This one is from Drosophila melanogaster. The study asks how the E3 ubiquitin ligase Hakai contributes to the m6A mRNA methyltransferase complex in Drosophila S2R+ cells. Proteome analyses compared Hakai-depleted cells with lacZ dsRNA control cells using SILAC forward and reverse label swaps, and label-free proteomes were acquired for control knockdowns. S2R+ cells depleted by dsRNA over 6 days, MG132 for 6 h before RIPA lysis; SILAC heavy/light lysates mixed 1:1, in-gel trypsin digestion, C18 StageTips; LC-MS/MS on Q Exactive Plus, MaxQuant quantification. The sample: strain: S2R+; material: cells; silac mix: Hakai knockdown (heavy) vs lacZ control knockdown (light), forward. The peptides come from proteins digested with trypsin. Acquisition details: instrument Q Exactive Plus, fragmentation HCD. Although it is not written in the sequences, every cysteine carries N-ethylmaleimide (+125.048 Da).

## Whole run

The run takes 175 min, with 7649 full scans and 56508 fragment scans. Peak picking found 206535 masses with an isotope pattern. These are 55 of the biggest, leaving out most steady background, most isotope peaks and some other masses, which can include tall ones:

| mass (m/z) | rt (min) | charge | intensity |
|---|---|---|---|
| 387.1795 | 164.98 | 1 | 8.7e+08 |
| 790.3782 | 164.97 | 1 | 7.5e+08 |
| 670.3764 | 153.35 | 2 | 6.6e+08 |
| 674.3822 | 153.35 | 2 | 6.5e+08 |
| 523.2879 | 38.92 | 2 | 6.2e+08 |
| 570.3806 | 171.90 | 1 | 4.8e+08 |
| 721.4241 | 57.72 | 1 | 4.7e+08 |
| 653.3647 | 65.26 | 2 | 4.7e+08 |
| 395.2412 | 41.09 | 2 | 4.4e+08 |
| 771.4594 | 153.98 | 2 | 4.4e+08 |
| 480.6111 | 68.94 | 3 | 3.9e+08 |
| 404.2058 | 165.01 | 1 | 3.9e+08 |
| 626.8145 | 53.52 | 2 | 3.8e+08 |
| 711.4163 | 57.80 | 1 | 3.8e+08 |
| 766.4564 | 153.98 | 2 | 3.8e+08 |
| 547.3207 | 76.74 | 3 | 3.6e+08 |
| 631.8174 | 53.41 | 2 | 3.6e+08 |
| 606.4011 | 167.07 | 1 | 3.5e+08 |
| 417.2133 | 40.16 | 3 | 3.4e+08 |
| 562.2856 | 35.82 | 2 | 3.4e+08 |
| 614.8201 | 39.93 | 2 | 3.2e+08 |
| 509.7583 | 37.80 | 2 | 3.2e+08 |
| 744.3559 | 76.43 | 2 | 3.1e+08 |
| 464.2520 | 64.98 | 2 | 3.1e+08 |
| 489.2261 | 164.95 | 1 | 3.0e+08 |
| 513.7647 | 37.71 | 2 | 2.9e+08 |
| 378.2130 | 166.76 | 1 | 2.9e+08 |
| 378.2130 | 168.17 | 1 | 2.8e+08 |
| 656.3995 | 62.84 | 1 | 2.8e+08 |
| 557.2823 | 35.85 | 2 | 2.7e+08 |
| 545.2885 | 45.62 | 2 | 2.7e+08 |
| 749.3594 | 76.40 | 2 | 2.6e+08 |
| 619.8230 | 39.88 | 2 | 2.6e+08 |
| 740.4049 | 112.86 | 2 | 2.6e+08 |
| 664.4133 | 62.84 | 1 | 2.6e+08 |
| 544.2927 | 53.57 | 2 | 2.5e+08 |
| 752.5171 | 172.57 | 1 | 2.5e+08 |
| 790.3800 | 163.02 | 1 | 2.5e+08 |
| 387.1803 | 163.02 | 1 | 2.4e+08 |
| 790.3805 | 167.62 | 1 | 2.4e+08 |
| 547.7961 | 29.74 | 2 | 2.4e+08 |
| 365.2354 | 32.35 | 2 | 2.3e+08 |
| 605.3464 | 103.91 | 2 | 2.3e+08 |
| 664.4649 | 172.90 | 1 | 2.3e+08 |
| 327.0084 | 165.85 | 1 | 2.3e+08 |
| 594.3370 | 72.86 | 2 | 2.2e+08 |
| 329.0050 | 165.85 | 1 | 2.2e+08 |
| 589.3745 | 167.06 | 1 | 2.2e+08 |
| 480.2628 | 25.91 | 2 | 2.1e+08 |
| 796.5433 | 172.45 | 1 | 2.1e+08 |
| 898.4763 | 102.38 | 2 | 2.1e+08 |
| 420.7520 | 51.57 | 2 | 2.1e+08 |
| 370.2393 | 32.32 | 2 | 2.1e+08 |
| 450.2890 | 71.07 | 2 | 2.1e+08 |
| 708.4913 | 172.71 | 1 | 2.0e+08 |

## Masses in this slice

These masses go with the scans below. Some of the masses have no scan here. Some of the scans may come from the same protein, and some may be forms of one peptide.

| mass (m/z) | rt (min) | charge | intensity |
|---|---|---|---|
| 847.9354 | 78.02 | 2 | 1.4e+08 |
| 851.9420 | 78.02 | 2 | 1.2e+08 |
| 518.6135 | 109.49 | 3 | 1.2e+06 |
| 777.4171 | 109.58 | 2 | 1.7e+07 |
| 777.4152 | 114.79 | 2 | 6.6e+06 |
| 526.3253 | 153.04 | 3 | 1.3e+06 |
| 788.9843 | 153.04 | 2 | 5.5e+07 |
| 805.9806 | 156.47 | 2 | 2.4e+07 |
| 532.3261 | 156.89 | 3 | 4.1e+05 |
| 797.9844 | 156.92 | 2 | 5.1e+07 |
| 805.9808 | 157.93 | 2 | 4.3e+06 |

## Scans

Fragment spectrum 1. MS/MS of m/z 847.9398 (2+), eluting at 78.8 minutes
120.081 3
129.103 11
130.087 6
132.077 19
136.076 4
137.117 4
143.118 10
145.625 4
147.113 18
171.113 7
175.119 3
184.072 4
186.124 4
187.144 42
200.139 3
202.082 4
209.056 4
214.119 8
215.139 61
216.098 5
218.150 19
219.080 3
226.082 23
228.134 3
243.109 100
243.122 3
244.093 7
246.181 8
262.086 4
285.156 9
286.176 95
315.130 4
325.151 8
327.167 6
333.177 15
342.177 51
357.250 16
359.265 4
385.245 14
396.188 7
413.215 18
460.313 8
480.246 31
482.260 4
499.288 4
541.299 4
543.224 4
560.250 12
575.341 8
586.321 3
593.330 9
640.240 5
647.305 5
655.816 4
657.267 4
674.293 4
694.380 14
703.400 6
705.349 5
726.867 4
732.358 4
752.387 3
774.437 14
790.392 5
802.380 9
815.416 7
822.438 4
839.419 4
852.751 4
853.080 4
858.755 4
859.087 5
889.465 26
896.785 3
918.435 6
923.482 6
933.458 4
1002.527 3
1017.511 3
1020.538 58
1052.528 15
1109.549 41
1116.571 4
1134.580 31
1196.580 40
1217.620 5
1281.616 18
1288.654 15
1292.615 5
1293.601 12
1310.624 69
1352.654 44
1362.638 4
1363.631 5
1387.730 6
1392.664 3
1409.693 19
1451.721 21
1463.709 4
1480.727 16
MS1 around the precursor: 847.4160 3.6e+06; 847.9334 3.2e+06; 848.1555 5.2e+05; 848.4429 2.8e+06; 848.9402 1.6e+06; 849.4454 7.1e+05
Best candidate: TLAVNSGYDAQDTIVK
Confidence in the match: confident
Alternatives: n/a
Identified fragments: 147.113 -> y1; 246.181 -> y2; 359.265 -> y3; 460.313 -> y4; 575.341 -> y5; 703.400 -> y6; 774.437 -> y7; 889.465 -> y8; 1052.528 -> y9; 1109.549 -> y10; 1196.580 -> y11; 1310.624 -> y12; 655.816 -> y12++; 1409.693 -> y13; 705.349 -> y13++; 1480.727 -> y14; 215.139 -> b2; 286.176 -> b3; 385.245 -> b4; 499.288 -> b5; 586.321 -> b6; 129.103 -> y1-H2O; 130.087 -> y1-NH3; 1292.615 -> y12-H2O; 1293.601 -> y12-NH3; 647.305 -> y12-NH3++; 1392.664 -> y13-NH3; 1463.709 -> y14-NH3; 732.358 -> y14-NH3++; 482.260 -> b5-NH3; 187.144 -> a2; 357.250 -> a4; 839.419 -> p-NH3++; 143.118 -> int. AV-CO; 171.113 -> int. AV; 184.072 -> int. NS-H2O; 186.124 -> int. VN-CO; 202.082 -> int. NS; 214.119 -> int. VN; 216.098 -> int. QD-CO; 244.093 -> int. QD; 285.156 -> int. AVN; 315.130 -> int. DAQ; 136.076 -> immonium Y
Another precursor seems to contribute: NQVAM[Oxidation]NPTQTIFDAK [z=2] - 218.150 -> y2; 243.109 -> b2; 333.177 -> y3; 342.177 -> b3; 413.215 -> b4; 480.246 -> y4; 560.250 -> b5; 593.330 -> y5; 674.293 -> b6; 694.380 -> y6; 822.438 -> y7; 923.482 -> y8; 1020.538 -> y9; 1134.580 -> y10; 1281.616 -> y11; 1352.654 -> y12; 1451.721 -> y13

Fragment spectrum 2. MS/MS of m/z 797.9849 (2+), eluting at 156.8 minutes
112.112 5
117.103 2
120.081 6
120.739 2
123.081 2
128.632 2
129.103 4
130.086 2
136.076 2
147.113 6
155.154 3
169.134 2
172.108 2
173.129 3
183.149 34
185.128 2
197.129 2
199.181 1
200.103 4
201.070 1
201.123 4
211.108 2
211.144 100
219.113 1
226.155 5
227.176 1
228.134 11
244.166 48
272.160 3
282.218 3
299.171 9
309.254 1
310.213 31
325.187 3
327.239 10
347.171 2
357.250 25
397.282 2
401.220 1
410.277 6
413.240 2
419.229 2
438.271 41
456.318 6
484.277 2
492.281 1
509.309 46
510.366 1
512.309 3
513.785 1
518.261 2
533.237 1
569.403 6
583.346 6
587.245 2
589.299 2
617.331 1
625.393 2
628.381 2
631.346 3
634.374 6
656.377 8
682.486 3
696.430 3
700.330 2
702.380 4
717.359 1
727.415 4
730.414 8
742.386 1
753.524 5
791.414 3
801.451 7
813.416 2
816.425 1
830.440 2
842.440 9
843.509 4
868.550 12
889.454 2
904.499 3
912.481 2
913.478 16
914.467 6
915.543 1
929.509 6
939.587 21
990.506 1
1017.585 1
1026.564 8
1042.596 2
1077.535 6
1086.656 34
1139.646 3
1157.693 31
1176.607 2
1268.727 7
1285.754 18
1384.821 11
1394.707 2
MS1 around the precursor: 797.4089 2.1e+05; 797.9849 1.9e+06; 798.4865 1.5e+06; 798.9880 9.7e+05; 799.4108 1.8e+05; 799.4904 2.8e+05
Best candidate: [Delta:H(2)C(2)]-LAVQAFADALLVIPK
Confidence in the match: probable
Alternatives: n/a
Identified fragments: 147.113 -> y1; 244.166 -> y2; 357.250 -> y3; 456.318 -> y4; 569.403 -> y5; 682.486 -> y6; 753.524 -> y7; 868.550 -> y8; 939.587 -> y9; 1086.656 -> y10; 1157.693 -> y11; 1285.754 -> y12; 1384.821 -> y13; 211.144 -> b2; 310.213 -> b3; 438.271 -> b4; 509.309 -> b5; 656.377 -> b6; 727.415 -> b7; 842.440 -> b8; 913.478 -> b9; 1026.564 -> b10; 1139.646 -> b11; 129.103 -> y1-H2O; 130.086 -> y1-NH3; 226.155 -> y2-H2O; 1268.727 -> y12-NH3; 634.374 -> y12-H2O++; 492.281 -> b5-NH3; 112.112 -> a1; 183.149 -> a2; 282.218 -> a3; 410.277 -> a4; 628.381 -> a6; 172.108 -> int. QA-CO; 185.128 -> int. AL; 199.181 -> int. LL-CO; 200.103 -> int. QA; 219.113 -> int. AF; 227.176 -> int. LL; 228.134 -> int. VQ; 299.171 -> int. AVQ; 347.171 -> int. QAF; 397.282 -> int. ALLV; 413.240 -> int. DALL; 120.081 -> immonium F

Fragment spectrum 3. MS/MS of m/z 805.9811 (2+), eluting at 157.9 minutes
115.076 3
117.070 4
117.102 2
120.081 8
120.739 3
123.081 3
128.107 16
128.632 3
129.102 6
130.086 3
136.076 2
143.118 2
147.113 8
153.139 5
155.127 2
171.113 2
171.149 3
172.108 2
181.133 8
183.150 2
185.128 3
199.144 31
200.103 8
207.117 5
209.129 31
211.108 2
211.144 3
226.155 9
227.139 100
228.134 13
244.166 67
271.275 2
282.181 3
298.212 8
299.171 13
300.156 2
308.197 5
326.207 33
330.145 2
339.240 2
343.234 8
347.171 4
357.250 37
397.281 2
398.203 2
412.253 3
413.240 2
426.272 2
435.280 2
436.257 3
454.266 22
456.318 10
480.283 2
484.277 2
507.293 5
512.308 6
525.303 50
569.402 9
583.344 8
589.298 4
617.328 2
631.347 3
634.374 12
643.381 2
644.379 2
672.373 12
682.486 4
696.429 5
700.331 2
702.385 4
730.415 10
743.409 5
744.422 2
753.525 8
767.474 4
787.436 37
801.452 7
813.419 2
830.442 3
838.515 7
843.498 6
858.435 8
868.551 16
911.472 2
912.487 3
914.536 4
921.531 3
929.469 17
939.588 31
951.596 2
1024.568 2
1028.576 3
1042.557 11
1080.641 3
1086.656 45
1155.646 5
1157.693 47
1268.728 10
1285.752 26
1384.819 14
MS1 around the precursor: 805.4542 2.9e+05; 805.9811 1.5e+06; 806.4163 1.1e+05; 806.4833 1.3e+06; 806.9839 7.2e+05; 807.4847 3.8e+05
Against scan 2, the neutral mass is about 15.99 Da heavier. Shared peaks include that scan's y6, y7, y8, y9, y10, y11, y12 and y13. Shifted by that mass: scan 2's b2 to 227.139, b3 to 326.207, b4 to 454.266, b5 to 525.303, b6 to 672.373.
Best candidate: [Acetyl]-LAVQAFADALLVIPK
Confidence in the match: likely
Alternatives: n/a
Identified fragments: 147.113 -> y1; 244.166 -> y2; 357.250 -> y3; 456.318 -> y4; 569.402 -> y5; 682.486 -> y6; 753.525 -> y7; 868.551 -> y8; 939.588 -> y9; 1086.656 -> y10; 1157.693 -> y11; 1285.752 -> y12; 643.381 -> y12++; 1384.819 -> y13; 227.139 -> b2; 326.207 -> b3; 454.266 -> b4; 525.303 -> b5; 672.373 -> b6; 743.409 -> b7; 858.435 -> b8; 929.469 -> b9; 1042.557 -> b10; 1155.646 -> b11; 129.102 -> y1-H2O; 130.086 -> y1-NH3; 226.155 -> y2-H2O; 339.240 -> y3-H2O; 1268.728 -> y12-NH3; 634.374 -> y12-H2O++; 209.129 -> b2-H2O; 308.197 -> b3-H2O; 436.257 -> b4-H2O; 507.293 -> b5-H2O; 128.107 -> a1; 199.144 -> a2; 298.212 -> a3; 426.272 -> a4; 644.379 -> a6; 830.442 -> a8; 143.118 -> int. AV-CO; 171.113 -> int. AV; 172.108 -> int. QA-CO; 183.150 -> int. IP-CO; 185.128 -> int. AL; 200.103 -> int. QA; 211.144 -> int. IP; 228.134 -> int. VQ; 299.171 -> int. AVQ; 300.156 -> int. DAL; 347.171 -> int. QAF; 397.281 -> int. ALLV; 413.240 -> int. DALL; 120.081 -> immonium F

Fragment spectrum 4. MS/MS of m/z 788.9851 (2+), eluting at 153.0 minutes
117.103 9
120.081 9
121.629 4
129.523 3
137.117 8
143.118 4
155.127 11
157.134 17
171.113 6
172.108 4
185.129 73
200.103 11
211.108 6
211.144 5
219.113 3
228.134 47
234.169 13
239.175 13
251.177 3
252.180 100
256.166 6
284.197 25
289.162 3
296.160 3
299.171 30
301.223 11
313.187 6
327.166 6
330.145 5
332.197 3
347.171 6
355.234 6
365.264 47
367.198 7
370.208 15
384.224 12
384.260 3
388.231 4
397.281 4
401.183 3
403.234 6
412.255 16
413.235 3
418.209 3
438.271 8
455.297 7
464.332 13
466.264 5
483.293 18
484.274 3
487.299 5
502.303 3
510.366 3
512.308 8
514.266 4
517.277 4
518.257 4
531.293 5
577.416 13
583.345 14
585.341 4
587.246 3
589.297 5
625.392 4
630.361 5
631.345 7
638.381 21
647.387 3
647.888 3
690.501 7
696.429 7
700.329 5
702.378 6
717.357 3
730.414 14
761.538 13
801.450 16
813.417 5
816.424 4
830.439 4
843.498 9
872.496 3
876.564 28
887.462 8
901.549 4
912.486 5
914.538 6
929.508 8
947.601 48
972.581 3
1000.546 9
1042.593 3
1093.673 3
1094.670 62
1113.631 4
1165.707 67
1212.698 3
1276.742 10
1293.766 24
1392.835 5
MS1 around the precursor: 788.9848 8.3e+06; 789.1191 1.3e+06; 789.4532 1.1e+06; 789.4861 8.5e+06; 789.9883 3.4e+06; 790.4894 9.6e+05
Best candidate: LAVQAFADALLVIPK[Label:13C(6)15N(2)]
Confidence in the match: confident
Alternatives: n/a
Identified fragments: 155.127 -> y1; 252.180 -> y2; 365.264 -> y3; 464.332 -> y4; 577.416 -> y5; 690.501 -> y6; 761.538 -> y7; 876.564 -> y8; 947.601 -> y9; 1094.670 -> y10; 1165.707 -> y11; 1293.766 -> y12; 647.387 -> y12++; 1392.835 -> y13; 185.129 -> b2; 284.197 -> b3; 412.255 -> b4; 483.293 -> b5; 630.361 -> b6; 816.424 -> b8; 887.462 -> b9; 1000.546 -> b10; 1113.631 -> b11; 1212.698 -> b12; 137.117 -> y1-H2O; 234.169 -> y2-H2O; 1276.742 -> y12-NH3; 638.381 -> y12-H2O++; 466.264 -> b5-NH3; 157.134 -> a2; 384.260 -> a4; 455.297 -> a5; 143.118 -> int. AV-CO; 171.113 -> int. AV; 172.108 -> int. QA-CO; 200.103 -> int. QA; 211.144 -> int. IP; 219.113 -> int. AF; 228.134 -> int. VQ; 299.171 -> int. AVQ; 347.171 -> int. QAF; 370.208 -> int. AVQA; 397.281 -> int. ALLV; 418.209 -> int. QAFA; 120.081 -> immonium F; 647.888 -> y12++ isotope

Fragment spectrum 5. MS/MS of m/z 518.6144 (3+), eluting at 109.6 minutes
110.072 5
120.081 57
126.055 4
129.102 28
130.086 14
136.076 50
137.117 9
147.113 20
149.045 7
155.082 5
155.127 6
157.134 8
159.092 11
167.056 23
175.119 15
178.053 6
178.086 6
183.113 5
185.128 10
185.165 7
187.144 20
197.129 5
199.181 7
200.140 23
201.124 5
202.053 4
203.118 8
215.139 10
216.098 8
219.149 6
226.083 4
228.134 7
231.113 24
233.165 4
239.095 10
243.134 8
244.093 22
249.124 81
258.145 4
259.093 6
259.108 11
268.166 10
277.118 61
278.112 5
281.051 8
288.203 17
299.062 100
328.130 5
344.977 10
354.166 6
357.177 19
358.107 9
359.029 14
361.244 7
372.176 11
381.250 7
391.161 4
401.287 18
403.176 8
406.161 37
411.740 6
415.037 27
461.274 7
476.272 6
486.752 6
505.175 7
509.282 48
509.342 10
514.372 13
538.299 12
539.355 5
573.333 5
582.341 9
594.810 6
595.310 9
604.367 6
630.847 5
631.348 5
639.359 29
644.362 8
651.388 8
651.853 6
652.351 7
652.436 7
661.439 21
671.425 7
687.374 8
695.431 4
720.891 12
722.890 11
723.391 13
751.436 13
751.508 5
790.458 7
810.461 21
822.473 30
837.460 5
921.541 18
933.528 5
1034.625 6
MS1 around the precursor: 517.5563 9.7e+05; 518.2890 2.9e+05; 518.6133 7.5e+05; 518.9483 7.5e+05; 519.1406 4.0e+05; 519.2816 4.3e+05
Best candidate: [Acetyl]-AYNELVAFKDTIK
Confidence in the match: likely
Alternatives: n/a
Identified fragments: 147.113 -> y1; 361.244 -> y3; 476.272 -> y4; 604.367 -> y5; 751.436 -> y6; 822.473 -> y7; 411.740 -> y7++; 921.541 -> y8; 461.274 -> y8++; 1034.625 -> y9; 582.341 -> y10++; 639.359 -> y11++; 720.891 -> y12++; 277.118 -> b2; 391.161 -> b3; 129.102 -> y1-H2O; 130.086 -> y1-NH3; 573.333 -> y10-H2O++; 630.847 -> y11-NH3++; 259.108 -> b2-H2O; 249.124 -> a2; 357.177 -> int. NEL; 120.081 -> immonium F; 136.076 -> immonium Y; 631.348 -> y11-NH3++ isotope

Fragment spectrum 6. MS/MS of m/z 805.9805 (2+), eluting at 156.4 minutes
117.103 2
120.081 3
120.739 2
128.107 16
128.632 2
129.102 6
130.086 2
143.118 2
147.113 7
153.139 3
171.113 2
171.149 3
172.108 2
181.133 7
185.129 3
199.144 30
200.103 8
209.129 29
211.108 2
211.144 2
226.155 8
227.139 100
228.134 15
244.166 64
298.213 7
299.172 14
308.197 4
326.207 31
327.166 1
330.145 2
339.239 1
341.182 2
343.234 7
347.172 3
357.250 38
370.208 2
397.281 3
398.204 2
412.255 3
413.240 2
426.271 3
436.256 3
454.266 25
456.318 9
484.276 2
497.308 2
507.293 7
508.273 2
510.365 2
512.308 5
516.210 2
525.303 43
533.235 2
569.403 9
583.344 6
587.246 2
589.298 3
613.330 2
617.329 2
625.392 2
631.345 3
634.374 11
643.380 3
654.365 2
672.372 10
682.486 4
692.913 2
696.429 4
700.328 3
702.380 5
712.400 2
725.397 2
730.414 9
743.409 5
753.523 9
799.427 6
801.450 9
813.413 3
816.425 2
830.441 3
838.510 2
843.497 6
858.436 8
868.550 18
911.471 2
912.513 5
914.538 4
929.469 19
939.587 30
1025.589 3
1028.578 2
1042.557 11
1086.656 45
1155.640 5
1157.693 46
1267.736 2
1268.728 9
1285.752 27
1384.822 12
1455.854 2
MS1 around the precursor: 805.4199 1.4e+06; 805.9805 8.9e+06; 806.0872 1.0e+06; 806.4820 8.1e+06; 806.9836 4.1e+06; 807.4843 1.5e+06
Against scan 2, the neutral mass is about 15.99 Da heavier. The peaks in common include scan 2's y6, y7, y8, y9, y10, y11, y12 and y13. Moved by the same mass: scan 2's b2 to 227.139, b3 to 326.207, b4 to 454.266, b5 to 525.303, b6 to 672.372.
Best candidate: [Acetyl]-LAVQAFADALLVIPK
Confidence in the match: possible
Alternatives: n/a
Identified fragments: 147.113 -> y1; 244.166 -> y2; 357.250 -> y3; 456.318 -> y4; 569.403 -> y5; 682.486 -> y6; 753.523 -> y7; 868.550 -> y8; 939.587 -> y9; 1086.656 -> y10; 1157.693 -> y11; 1285.752 -> y12; 643.380 -> y12++; 1384.822 -> y13; 692.913 -> y13++; 1455.854 -> y14; 227.139 -> b2; 326.207 -> b3; 454.266 -> b4; 525.303 -> b5; 672.372 -> b6; 743.409 -> b7; 858.436 -> b8; 929.469 -> b9; 1042.557 -> b10; 1155.640 -> b11; 129.102 -> y1-H2O; 130.086 -> y1-NH3; 226.155 -> y2-H2O; 339.239 -> y3-H2O; 1267.736 -> y12-H2O; 1268.728 -> y12-NH3; 634.374 -> y12-H2O++; 209.129 -> b2-H2O; 308.197 -> b3-H2O; 436.256 -> b4-H2O; 507.293 -> b5-H2O; 508.273 -> b5-NH3; 654.365 -> b6-H2O; 725.397 -> b7-H2O; 911.471 -> b9-H2O; 128.107 -> a1; 199.144 -> a2; 298.213 -> a3; 426.271 -> a4; 497.308 -> a5; 830.441 -> a8; 143.118 -> int. AV-CO; 171.113 -> int. AV; 172.108 -> int. QA-CO; 185.129 -> int. AL; 200.103 -> int. QA; 211.144 -> int. IP; 228.134 -> int. VQ; 299.172 -> int. AVQ; 347.172 -> int. QAF; 370.208 -> int. AVQA; 397.281 -> int. ALLV; 413.240 -> int. DALL; 120.081 -> immonium F

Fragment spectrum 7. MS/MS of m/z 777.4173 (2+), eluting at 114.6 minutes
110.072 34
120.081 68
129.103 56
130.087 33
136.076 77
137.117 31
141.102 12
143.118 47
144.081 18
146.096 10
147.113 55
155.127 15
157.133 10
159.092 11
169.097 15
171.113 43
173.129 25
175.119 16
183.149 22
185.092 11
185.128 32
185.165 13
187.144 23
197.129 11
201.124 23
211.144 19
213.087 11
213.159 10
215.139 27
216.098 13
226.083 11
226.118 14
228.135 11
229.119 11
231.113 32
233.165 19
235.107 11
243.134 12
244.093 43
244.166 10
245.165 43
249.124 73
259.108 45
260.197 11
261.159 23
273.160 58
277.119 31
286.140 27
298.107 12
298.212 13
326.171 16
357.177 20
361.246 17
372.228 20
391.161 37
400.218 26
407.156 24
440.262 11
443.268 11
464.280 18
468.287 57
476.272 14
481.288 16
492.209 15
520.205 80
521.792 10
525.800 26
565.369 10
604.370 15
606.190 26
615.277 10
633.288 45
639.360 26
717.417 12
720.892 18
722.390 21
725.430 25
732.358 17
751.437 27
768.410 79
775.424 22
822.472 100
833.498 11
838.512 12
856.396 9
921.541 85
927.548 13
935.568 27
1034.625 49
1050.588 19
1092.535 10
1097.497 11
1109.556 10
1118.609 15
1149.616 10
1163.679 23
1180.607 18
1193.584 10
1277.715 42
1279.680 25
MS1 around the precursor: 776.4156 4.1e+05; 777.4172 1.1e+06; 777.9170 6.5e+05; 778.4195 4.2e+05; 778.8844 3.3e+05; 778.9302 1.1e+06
Best candidate: [Acetyl]-AYNELVAFKDTIK
Confidence in the match: probable
Alternatives: n/a
Identified fragments: 147.113 -> y1; 260.197 -> y2; 361.246 -> y3; 476.272 -> y4; 604.370 -> y5; 751.437 -> y6; 822.472 -> y7; 921.541 -> y8; 1034.625 -> y9; 1163.679 -> y10; 1277.715 -> y11; 639.360 -> y11++; 720.892 -> y12++; 277.119 -> b2; 391.161 -> b3; 520.205 -> b4; 633.288 -> b5; 732.358 -> b6; 1193.584 -> b10; 129.103 -> y1-H2O; 130.087 -> y1-NH3; 259.108 -> b2-H2O; 615.277 -> b5-H2O; 249.124 -> a2; 492.209 -> a4; 768.410 -> p-H2O++; 143.118 -> int. VA-CO; 171.113 -> int. VA; 185.165 -> int. LV-CO; 187.144 -> int. TI-CO; 197.129 -> int. TI-H2O; 213.159 -> int. LV; 215.139 -> int. TI; 216.098 -> int. NE-CO; 226.083 -> int. NE-H2O; 243.134 -> int. EL; 244.093 -> int. NE; 357.177 -> int. NEL; 407.156 -> int. YNE; 120.081 -> immonium F; 136.076 -> immonium Y

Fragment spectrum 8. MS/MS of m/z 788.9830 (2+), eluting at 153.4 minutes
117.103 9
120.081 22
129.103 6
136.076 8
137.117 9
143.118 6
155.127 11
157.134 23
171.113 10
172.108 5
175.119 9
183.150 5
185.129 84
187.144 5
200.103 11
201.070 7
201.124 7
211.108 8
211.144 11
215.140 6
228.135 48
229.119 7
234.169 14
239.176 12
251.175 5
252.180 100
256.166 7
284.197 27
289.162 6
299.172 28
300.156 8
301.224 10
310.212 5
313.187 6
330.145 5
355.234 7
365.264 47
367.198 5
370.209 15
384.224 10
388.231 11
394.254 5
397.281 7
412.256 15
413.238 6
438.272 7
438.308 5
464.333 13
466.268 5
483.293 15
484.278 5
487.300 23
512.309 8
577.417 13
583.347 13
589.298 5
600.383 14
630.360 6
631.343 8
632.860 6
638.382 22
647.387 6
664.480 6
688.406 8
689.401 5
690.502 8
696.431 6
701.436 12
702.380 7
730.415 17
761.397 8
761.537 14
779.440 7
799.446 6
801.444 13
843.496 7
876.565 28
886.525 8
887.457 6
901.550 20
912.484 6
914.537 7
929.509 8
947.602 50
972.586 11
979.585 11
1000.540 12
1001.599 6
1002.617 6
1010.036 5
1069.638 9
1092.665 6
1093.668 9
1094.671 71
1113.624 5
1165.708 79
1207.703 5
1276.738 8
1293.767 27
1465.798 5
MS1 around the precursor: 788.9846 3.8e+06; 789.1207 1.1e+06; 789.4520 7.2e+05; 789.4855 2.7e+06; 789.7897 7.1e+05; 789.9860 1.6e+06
Same precursor as scan 4 and at about the same time. Shared peaks include scan 4's y6, y7, y8, y9, y10, y11, y12 and y12++.
Best candidate: LAVQAFADALLVIPK[Label:13C(6)15N(2)]
Confidence in the match: confident
Alternatives: n/a
Identified fragments: 155.127 -> y1; 252.180 -> y2; 365.264 -> y3; 464.333 -> y4; 577.417 -> y5; 690.502 -> y6; 761.537 -> y7; 876.565 -> y8; 947.602 -> y9; 1094.671 -> y10; 1165.708 -> y11; 1293.767 -> y12; 647.387 -> y12++; 185.129 -> b2; 284.197 -> b3; 412.256 -> b4; 483.293 -> b5; 630.360 -> b6; 887.457 -> b9; 1000.540 -> b10; 1113.624 -> b11; 137.117 -> y1-H2O; 234.169 -> y2-H2O; 1276.738 -> y12-NH3; 638.382 -> y12-H2O++; 688.406 -> y13-NH3++; 466.268 -> b5-NH3; 157.134 -> a2; 143.118 -> int. AV-CO; 171.113 -> int. AV; 172.108 -> int. QA-CO; 183.150 -> int. IP-CO; 200.103 -> int. QA; 211.144 -> int. IP; 228.135 -> int. VQ; 299.172 -> int. AVQ; 300.156 -> int. DAL; 310.212 -> int. VIP; 370.209 -> int. AVQA; 397.281 -> int. ALLV; 413.238 -> int. DALL; 120.081 -> immonium F

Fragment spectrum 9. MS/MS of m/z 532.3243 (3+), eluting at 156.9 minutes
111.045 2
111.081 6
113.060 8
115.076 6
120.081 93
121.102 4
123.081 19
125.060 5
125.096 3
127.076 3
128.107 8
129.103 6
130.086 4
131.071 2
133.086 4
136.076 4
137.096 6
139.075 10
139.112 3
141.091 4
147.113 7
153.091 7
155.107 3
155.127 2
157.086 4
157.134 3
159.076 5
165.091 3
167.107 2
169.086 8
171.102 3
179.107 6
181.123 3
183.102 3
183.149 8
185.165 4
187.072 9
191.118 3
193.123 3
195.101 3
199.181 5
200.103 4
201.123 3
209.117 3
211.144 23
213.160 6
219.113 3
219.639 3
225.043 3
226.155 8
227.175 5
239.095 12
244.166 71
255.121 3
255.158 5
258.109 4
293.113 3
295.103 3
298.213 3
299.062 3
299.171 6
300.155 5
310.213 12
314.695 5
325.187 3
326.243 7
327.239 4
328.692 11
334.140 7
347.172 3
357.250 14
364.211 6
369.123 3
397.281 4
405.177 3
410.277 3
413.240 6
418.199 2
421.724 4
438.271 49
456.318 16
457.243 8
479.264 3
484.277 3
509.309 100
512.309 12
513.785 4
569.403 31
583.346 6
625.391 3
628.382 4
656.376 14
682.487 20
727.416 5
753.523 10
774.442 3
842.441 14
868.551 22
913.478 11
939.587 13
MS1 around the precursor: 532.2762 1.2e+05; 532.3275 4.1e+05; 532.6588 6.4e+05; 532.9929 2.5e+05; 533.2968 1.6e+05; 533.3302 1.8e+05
Same neutral mass as scan 2, in a different charge state and at about the same time. The peaks in common include scan 2's y2, y3, y4, y5, y6, y7, y8 and y9.
Best candidate: [Delta:H(2)C(2)]-LAVQAFADALLVIPK
Confidence in the match: probable
Alternatives: n/a
Identified fragments: 147.113 -> y1; 244.166 -> y2; 357.250 -> y3; 456.318 -> y4; 569.403 -> y5; 682.487 -> y6; 753.523 -> y7; 868.551 -> y8; 939.587 -> y9; 211.144 -> b2; 310.213 -> b3; 438.271 -> b4; 509.309 -> b5; 656.376 -> b6; 727.416 -> b7; 842.441 -> b8; 913.478 -> b9; 129.103 -> y1-H2O; 130.086 -> y1-NH3; 226.155 -> y2-H2O; 183.149 -> a2; 410.277 -> a4; 628.382 -> a6; 159.076 -> int. AD-CO; 185.165 -> int. LV-CO; 187.072 -> int. AD; 191.118 -> int. AF-CO; 199.181 -> int. LL-CO; 200.103 -> int. QA; 213.160 -> int. LV; 219.113 -> int. AF; 227.175 -> int. LL; 258.109 -> int. ADA; 298.213 -> int. ALL; 299.171 -> int. AVQ; 300.155 -> int. DAL; 326.243 -> int. LLV; 334.140 -> int. FAD; 347.172 -> int. QAF; 397.281 -> int. ALLV; 405.177 -> int. AFAD; 413.240 -> int. DALL; 120.081 -> immonium F

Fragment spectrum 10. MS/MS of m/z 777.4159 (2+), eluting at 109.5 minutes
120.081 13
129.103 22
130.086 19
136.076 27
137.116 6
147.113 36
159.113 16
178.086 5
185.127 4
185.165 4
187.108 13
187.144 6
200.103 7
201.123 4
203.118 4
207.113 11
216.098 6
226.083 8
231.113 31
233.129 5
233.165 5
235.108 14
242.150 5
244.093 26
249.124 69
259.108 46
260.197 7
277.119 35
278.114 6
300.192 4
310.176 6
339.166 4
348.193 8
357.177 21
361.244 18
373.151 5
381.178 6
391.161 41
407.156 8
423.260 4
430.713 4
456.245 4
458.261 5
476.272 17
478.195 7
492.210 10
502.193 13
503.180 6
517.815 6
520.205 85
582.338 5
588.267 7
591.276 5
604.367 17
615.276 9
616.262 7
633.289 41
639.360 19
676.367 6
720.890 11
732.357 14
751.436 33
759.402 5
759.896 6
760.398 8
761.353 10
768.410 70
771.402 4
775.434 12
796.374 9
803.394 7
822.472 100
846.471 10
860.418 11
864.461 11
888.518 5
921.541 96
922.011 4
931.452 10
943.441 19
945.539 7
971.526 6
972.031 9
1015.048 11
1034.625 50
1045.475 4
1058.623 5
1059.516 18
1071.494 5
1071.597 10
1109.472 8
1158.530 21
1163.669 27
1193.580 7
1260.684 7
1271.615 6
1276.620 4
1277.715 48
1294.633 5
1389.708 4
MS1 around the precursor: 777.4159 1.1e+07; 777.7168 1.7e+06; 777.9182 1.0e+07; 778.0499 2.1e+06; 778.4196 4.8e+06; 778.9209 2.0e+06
Same precursor as scan 7, but 5 min earlier. The peaks in common include that scan's y6, y7, y8, y9, y10, y11, y11++ and y12++.
Best candidate: [Acetyl]-AYNELVAFKDTIK
Confidence in the match: possible
Alternatives: n/a
Identified fragments: 147.113 -> y1; 260.197 -> y2; 361.244 -> y3; 476.272 -> y4; 604.367 -> y5; 751.436 -> y6; 822.472 -> y7; 921.541 -> y8; 1034.625 -> y9; 517.815 -> y9++; 1163.669 -> y10; 582.338 -> y10++; 1277.715 -> y11; 639.360 -> y11++; 720.890 -> y12++; 277.119 -> b2; 391.161 -> b3; 520.205 -> b4; 633.289 -> b5; 732.357 -> b6; 803.394 -> b7; 1193.580 -> b10; 1294.633 -> b11; 129.103 -> y1-H2O; 130.086 -> y1-NH3; 458.261 -> y4-H2O; 1260.684 -> y11-NH3; 259.108 -> b2-H2O; 373.151 -> b3-H2O; 502.193 -> b4-H2O; 503.180 -> b4-NH3; 615.276 -> b5-H2O; 616.262 -> b5-NH3; 1276.620 -> b11-H2O; 1389.708 -> b12-H2O; 249.124 -> a2; 492.210 -> a4; 768.410 -> p-H2O++; 216.098 -> int. NE-CO; 226.083 -> int. NE-H2O; 244.093 -> int. NE; 278.114 -> int. YN; 339.166 -> int. NEL-H2O; 357.177 -> int. NEL; 407.156 -> int. YNE; 456.245 -> int. NELV; 120.081 -> immonium F; 136.076 -> immonium Y

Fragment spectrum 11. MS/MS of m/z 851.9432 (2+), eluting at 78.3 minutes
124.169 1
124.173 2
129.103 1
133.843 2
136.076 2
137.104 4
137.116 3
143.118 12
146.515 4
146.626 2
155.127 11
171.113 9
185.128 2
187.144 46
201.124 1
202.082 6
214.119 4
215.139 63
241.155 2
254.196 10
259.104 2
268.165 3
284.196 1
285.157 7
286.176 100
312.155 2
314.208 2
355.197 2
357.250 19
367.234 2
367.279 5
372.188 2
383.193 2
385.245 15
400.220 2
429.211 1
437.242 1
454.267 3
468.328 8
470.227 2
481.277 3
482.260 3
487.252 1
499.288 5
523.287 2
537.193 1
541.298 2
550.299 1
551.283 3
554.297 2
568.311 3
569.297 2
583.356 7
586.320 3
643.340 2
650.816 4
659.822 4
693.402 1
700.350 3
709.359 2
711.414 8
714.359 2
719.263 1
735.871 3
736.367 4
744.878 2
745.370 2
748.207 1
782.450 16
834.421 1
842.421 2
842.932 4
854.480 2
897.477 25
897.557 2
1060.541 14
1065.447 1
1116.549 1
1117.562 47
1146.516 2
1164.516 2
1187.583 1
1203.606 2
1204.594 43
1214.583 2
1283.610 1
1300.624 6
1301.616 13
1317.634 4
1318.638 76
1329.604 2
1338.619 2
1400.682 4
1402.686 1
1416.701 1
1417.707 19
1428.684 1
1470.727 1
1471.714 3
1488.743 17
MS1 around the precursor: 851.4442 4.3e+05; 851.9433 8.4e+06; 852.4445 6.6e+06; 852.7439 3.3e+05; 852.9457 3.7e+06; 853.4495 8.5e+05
Against scan 1, the neutral mass is about 8.01 Da heavier. Recurring here: scan 1's b2, b3, b4, b5 and b6. Moved by the same mass: scan 1's y2 to 254.196, y3 to 367.279, y4 to 468.328, y5 to 583.356, y6 to 711.414.
Best candidate: TLAVNSGYDAQDTIVK[Label:13C(6)15N(2)]
Confidence in the match: confident
Alternatives: n/a
Identified fragments: 155.127 -> y1; 254.196 -> y2; 367.279 -> y3; 468.328 -> y4; 583.356 -> y5; 711.414 -> y6; 782.450 -> y7; 897.477 -> y8; 1060.541 -> y9; 1117.562 -> y10; 1204.594 -> y11; 1318.638 -> y12; 659.822 -> y12++; 1417.707 -> y13; 709.359 -> y13++; 1488.743 -> y14; 744.878 -> y14++; 215.139 -> b2; 286.176 -> b3; 385.245 -> b4; 499.288 -> b5; 586.320 -> b6; 643.340 -> b7; 137.116 -> y1-H2O; 693.402 -> y6-H2O; 1300.624 -> y12-H2O; 1301.616 -> y12-NH3; 650.816 -> y12-H2O++; 1400.682 -> y13-NH3; 700.350 -> y13-H2O++; 1470.727 -> y14-H2O; 1471.714 -> y14-NH3; 735.871 -> y14-H2O++; 736.367 -> y14-NH3++; 268.165 -> b3-H2O; 367.234 -> b4-H2O; 481.277 -> b5-H2O; 482.260 -> b5-NH3; 568.311 -> b6-H2O; 569.297 -> b6-NH3; 187.144 -> a2; 357.250 -> a4; 842.932 -> p-H2O++; 143.118 -> int. AV-CO; 171.113 -> int. AV; 185.128 -> int. LA; 202.082 -> int. NS; 214.119 -> int. VN; 259.104 -> int. NSG; 284.196 -> int. LAV; 285.157 -> int. AVN; 314.208 -> int. TIV; 372.188 -> int. AVNS; 136.076 -> immonium Y

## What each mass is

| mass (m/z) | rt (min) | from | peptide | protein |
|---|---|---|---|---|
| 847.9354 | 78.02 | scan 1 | TLAVNSGYDAQDTIVK | CCT6 |
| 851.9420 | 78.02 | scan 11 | TLAVNSGYDAQDTIVK[Label:13C(6)15N(2)] | CCT6 |
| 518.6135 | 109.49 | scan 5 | [Acetyl]-AYNELVAFKDTIK (uncertain) | CCT6, if the peptide is right |
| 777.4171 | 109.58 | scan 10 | [Acetyl]-AYNELVAFKDTIK (uncertain) | CCT6, if the peptide is right |
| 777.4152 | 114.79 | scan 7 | [Acetyl]-AYNELVAFKDTIK | CCT6 |
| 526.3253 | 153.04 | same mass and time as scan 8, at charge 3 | LAVQAFADALLVIPK[Label:13C(6)15N(2)] | CCT6 |
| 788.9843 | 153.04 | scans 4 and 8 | LAVQAFADALLVIPK[Label:13C(6)15N(2)] | CCT6 |
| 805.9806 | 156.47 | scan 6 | [Acetyl]-LAVQAFADALLVIPK (uncertain) | CCT6, if the peptide is right |
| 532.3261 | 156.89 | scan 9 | [Delta:H(2)C(2)]-LAVQAFADALLVIPK | CCT6 |
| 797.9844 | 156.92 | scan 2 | [Delta:H(2)C(2)]-LAVQAFADALLVIPK | CCT6 |
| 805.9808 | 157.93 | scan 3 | [Acetyl]-LAVQAFADALLVIPK (uncertain) | CCT6, if the peptide is right |

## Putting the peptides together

- Scans 1, 2, 4, 7, 8, 9 and 11: 3 peptides of Chaperonin containing TCP1 subunit 6 (CCT6, Q9VXQ5). These scans cover residues 420-432 and 437-467 of its 533 residues. Scans 3, 5, 6 and 10 may belong here too.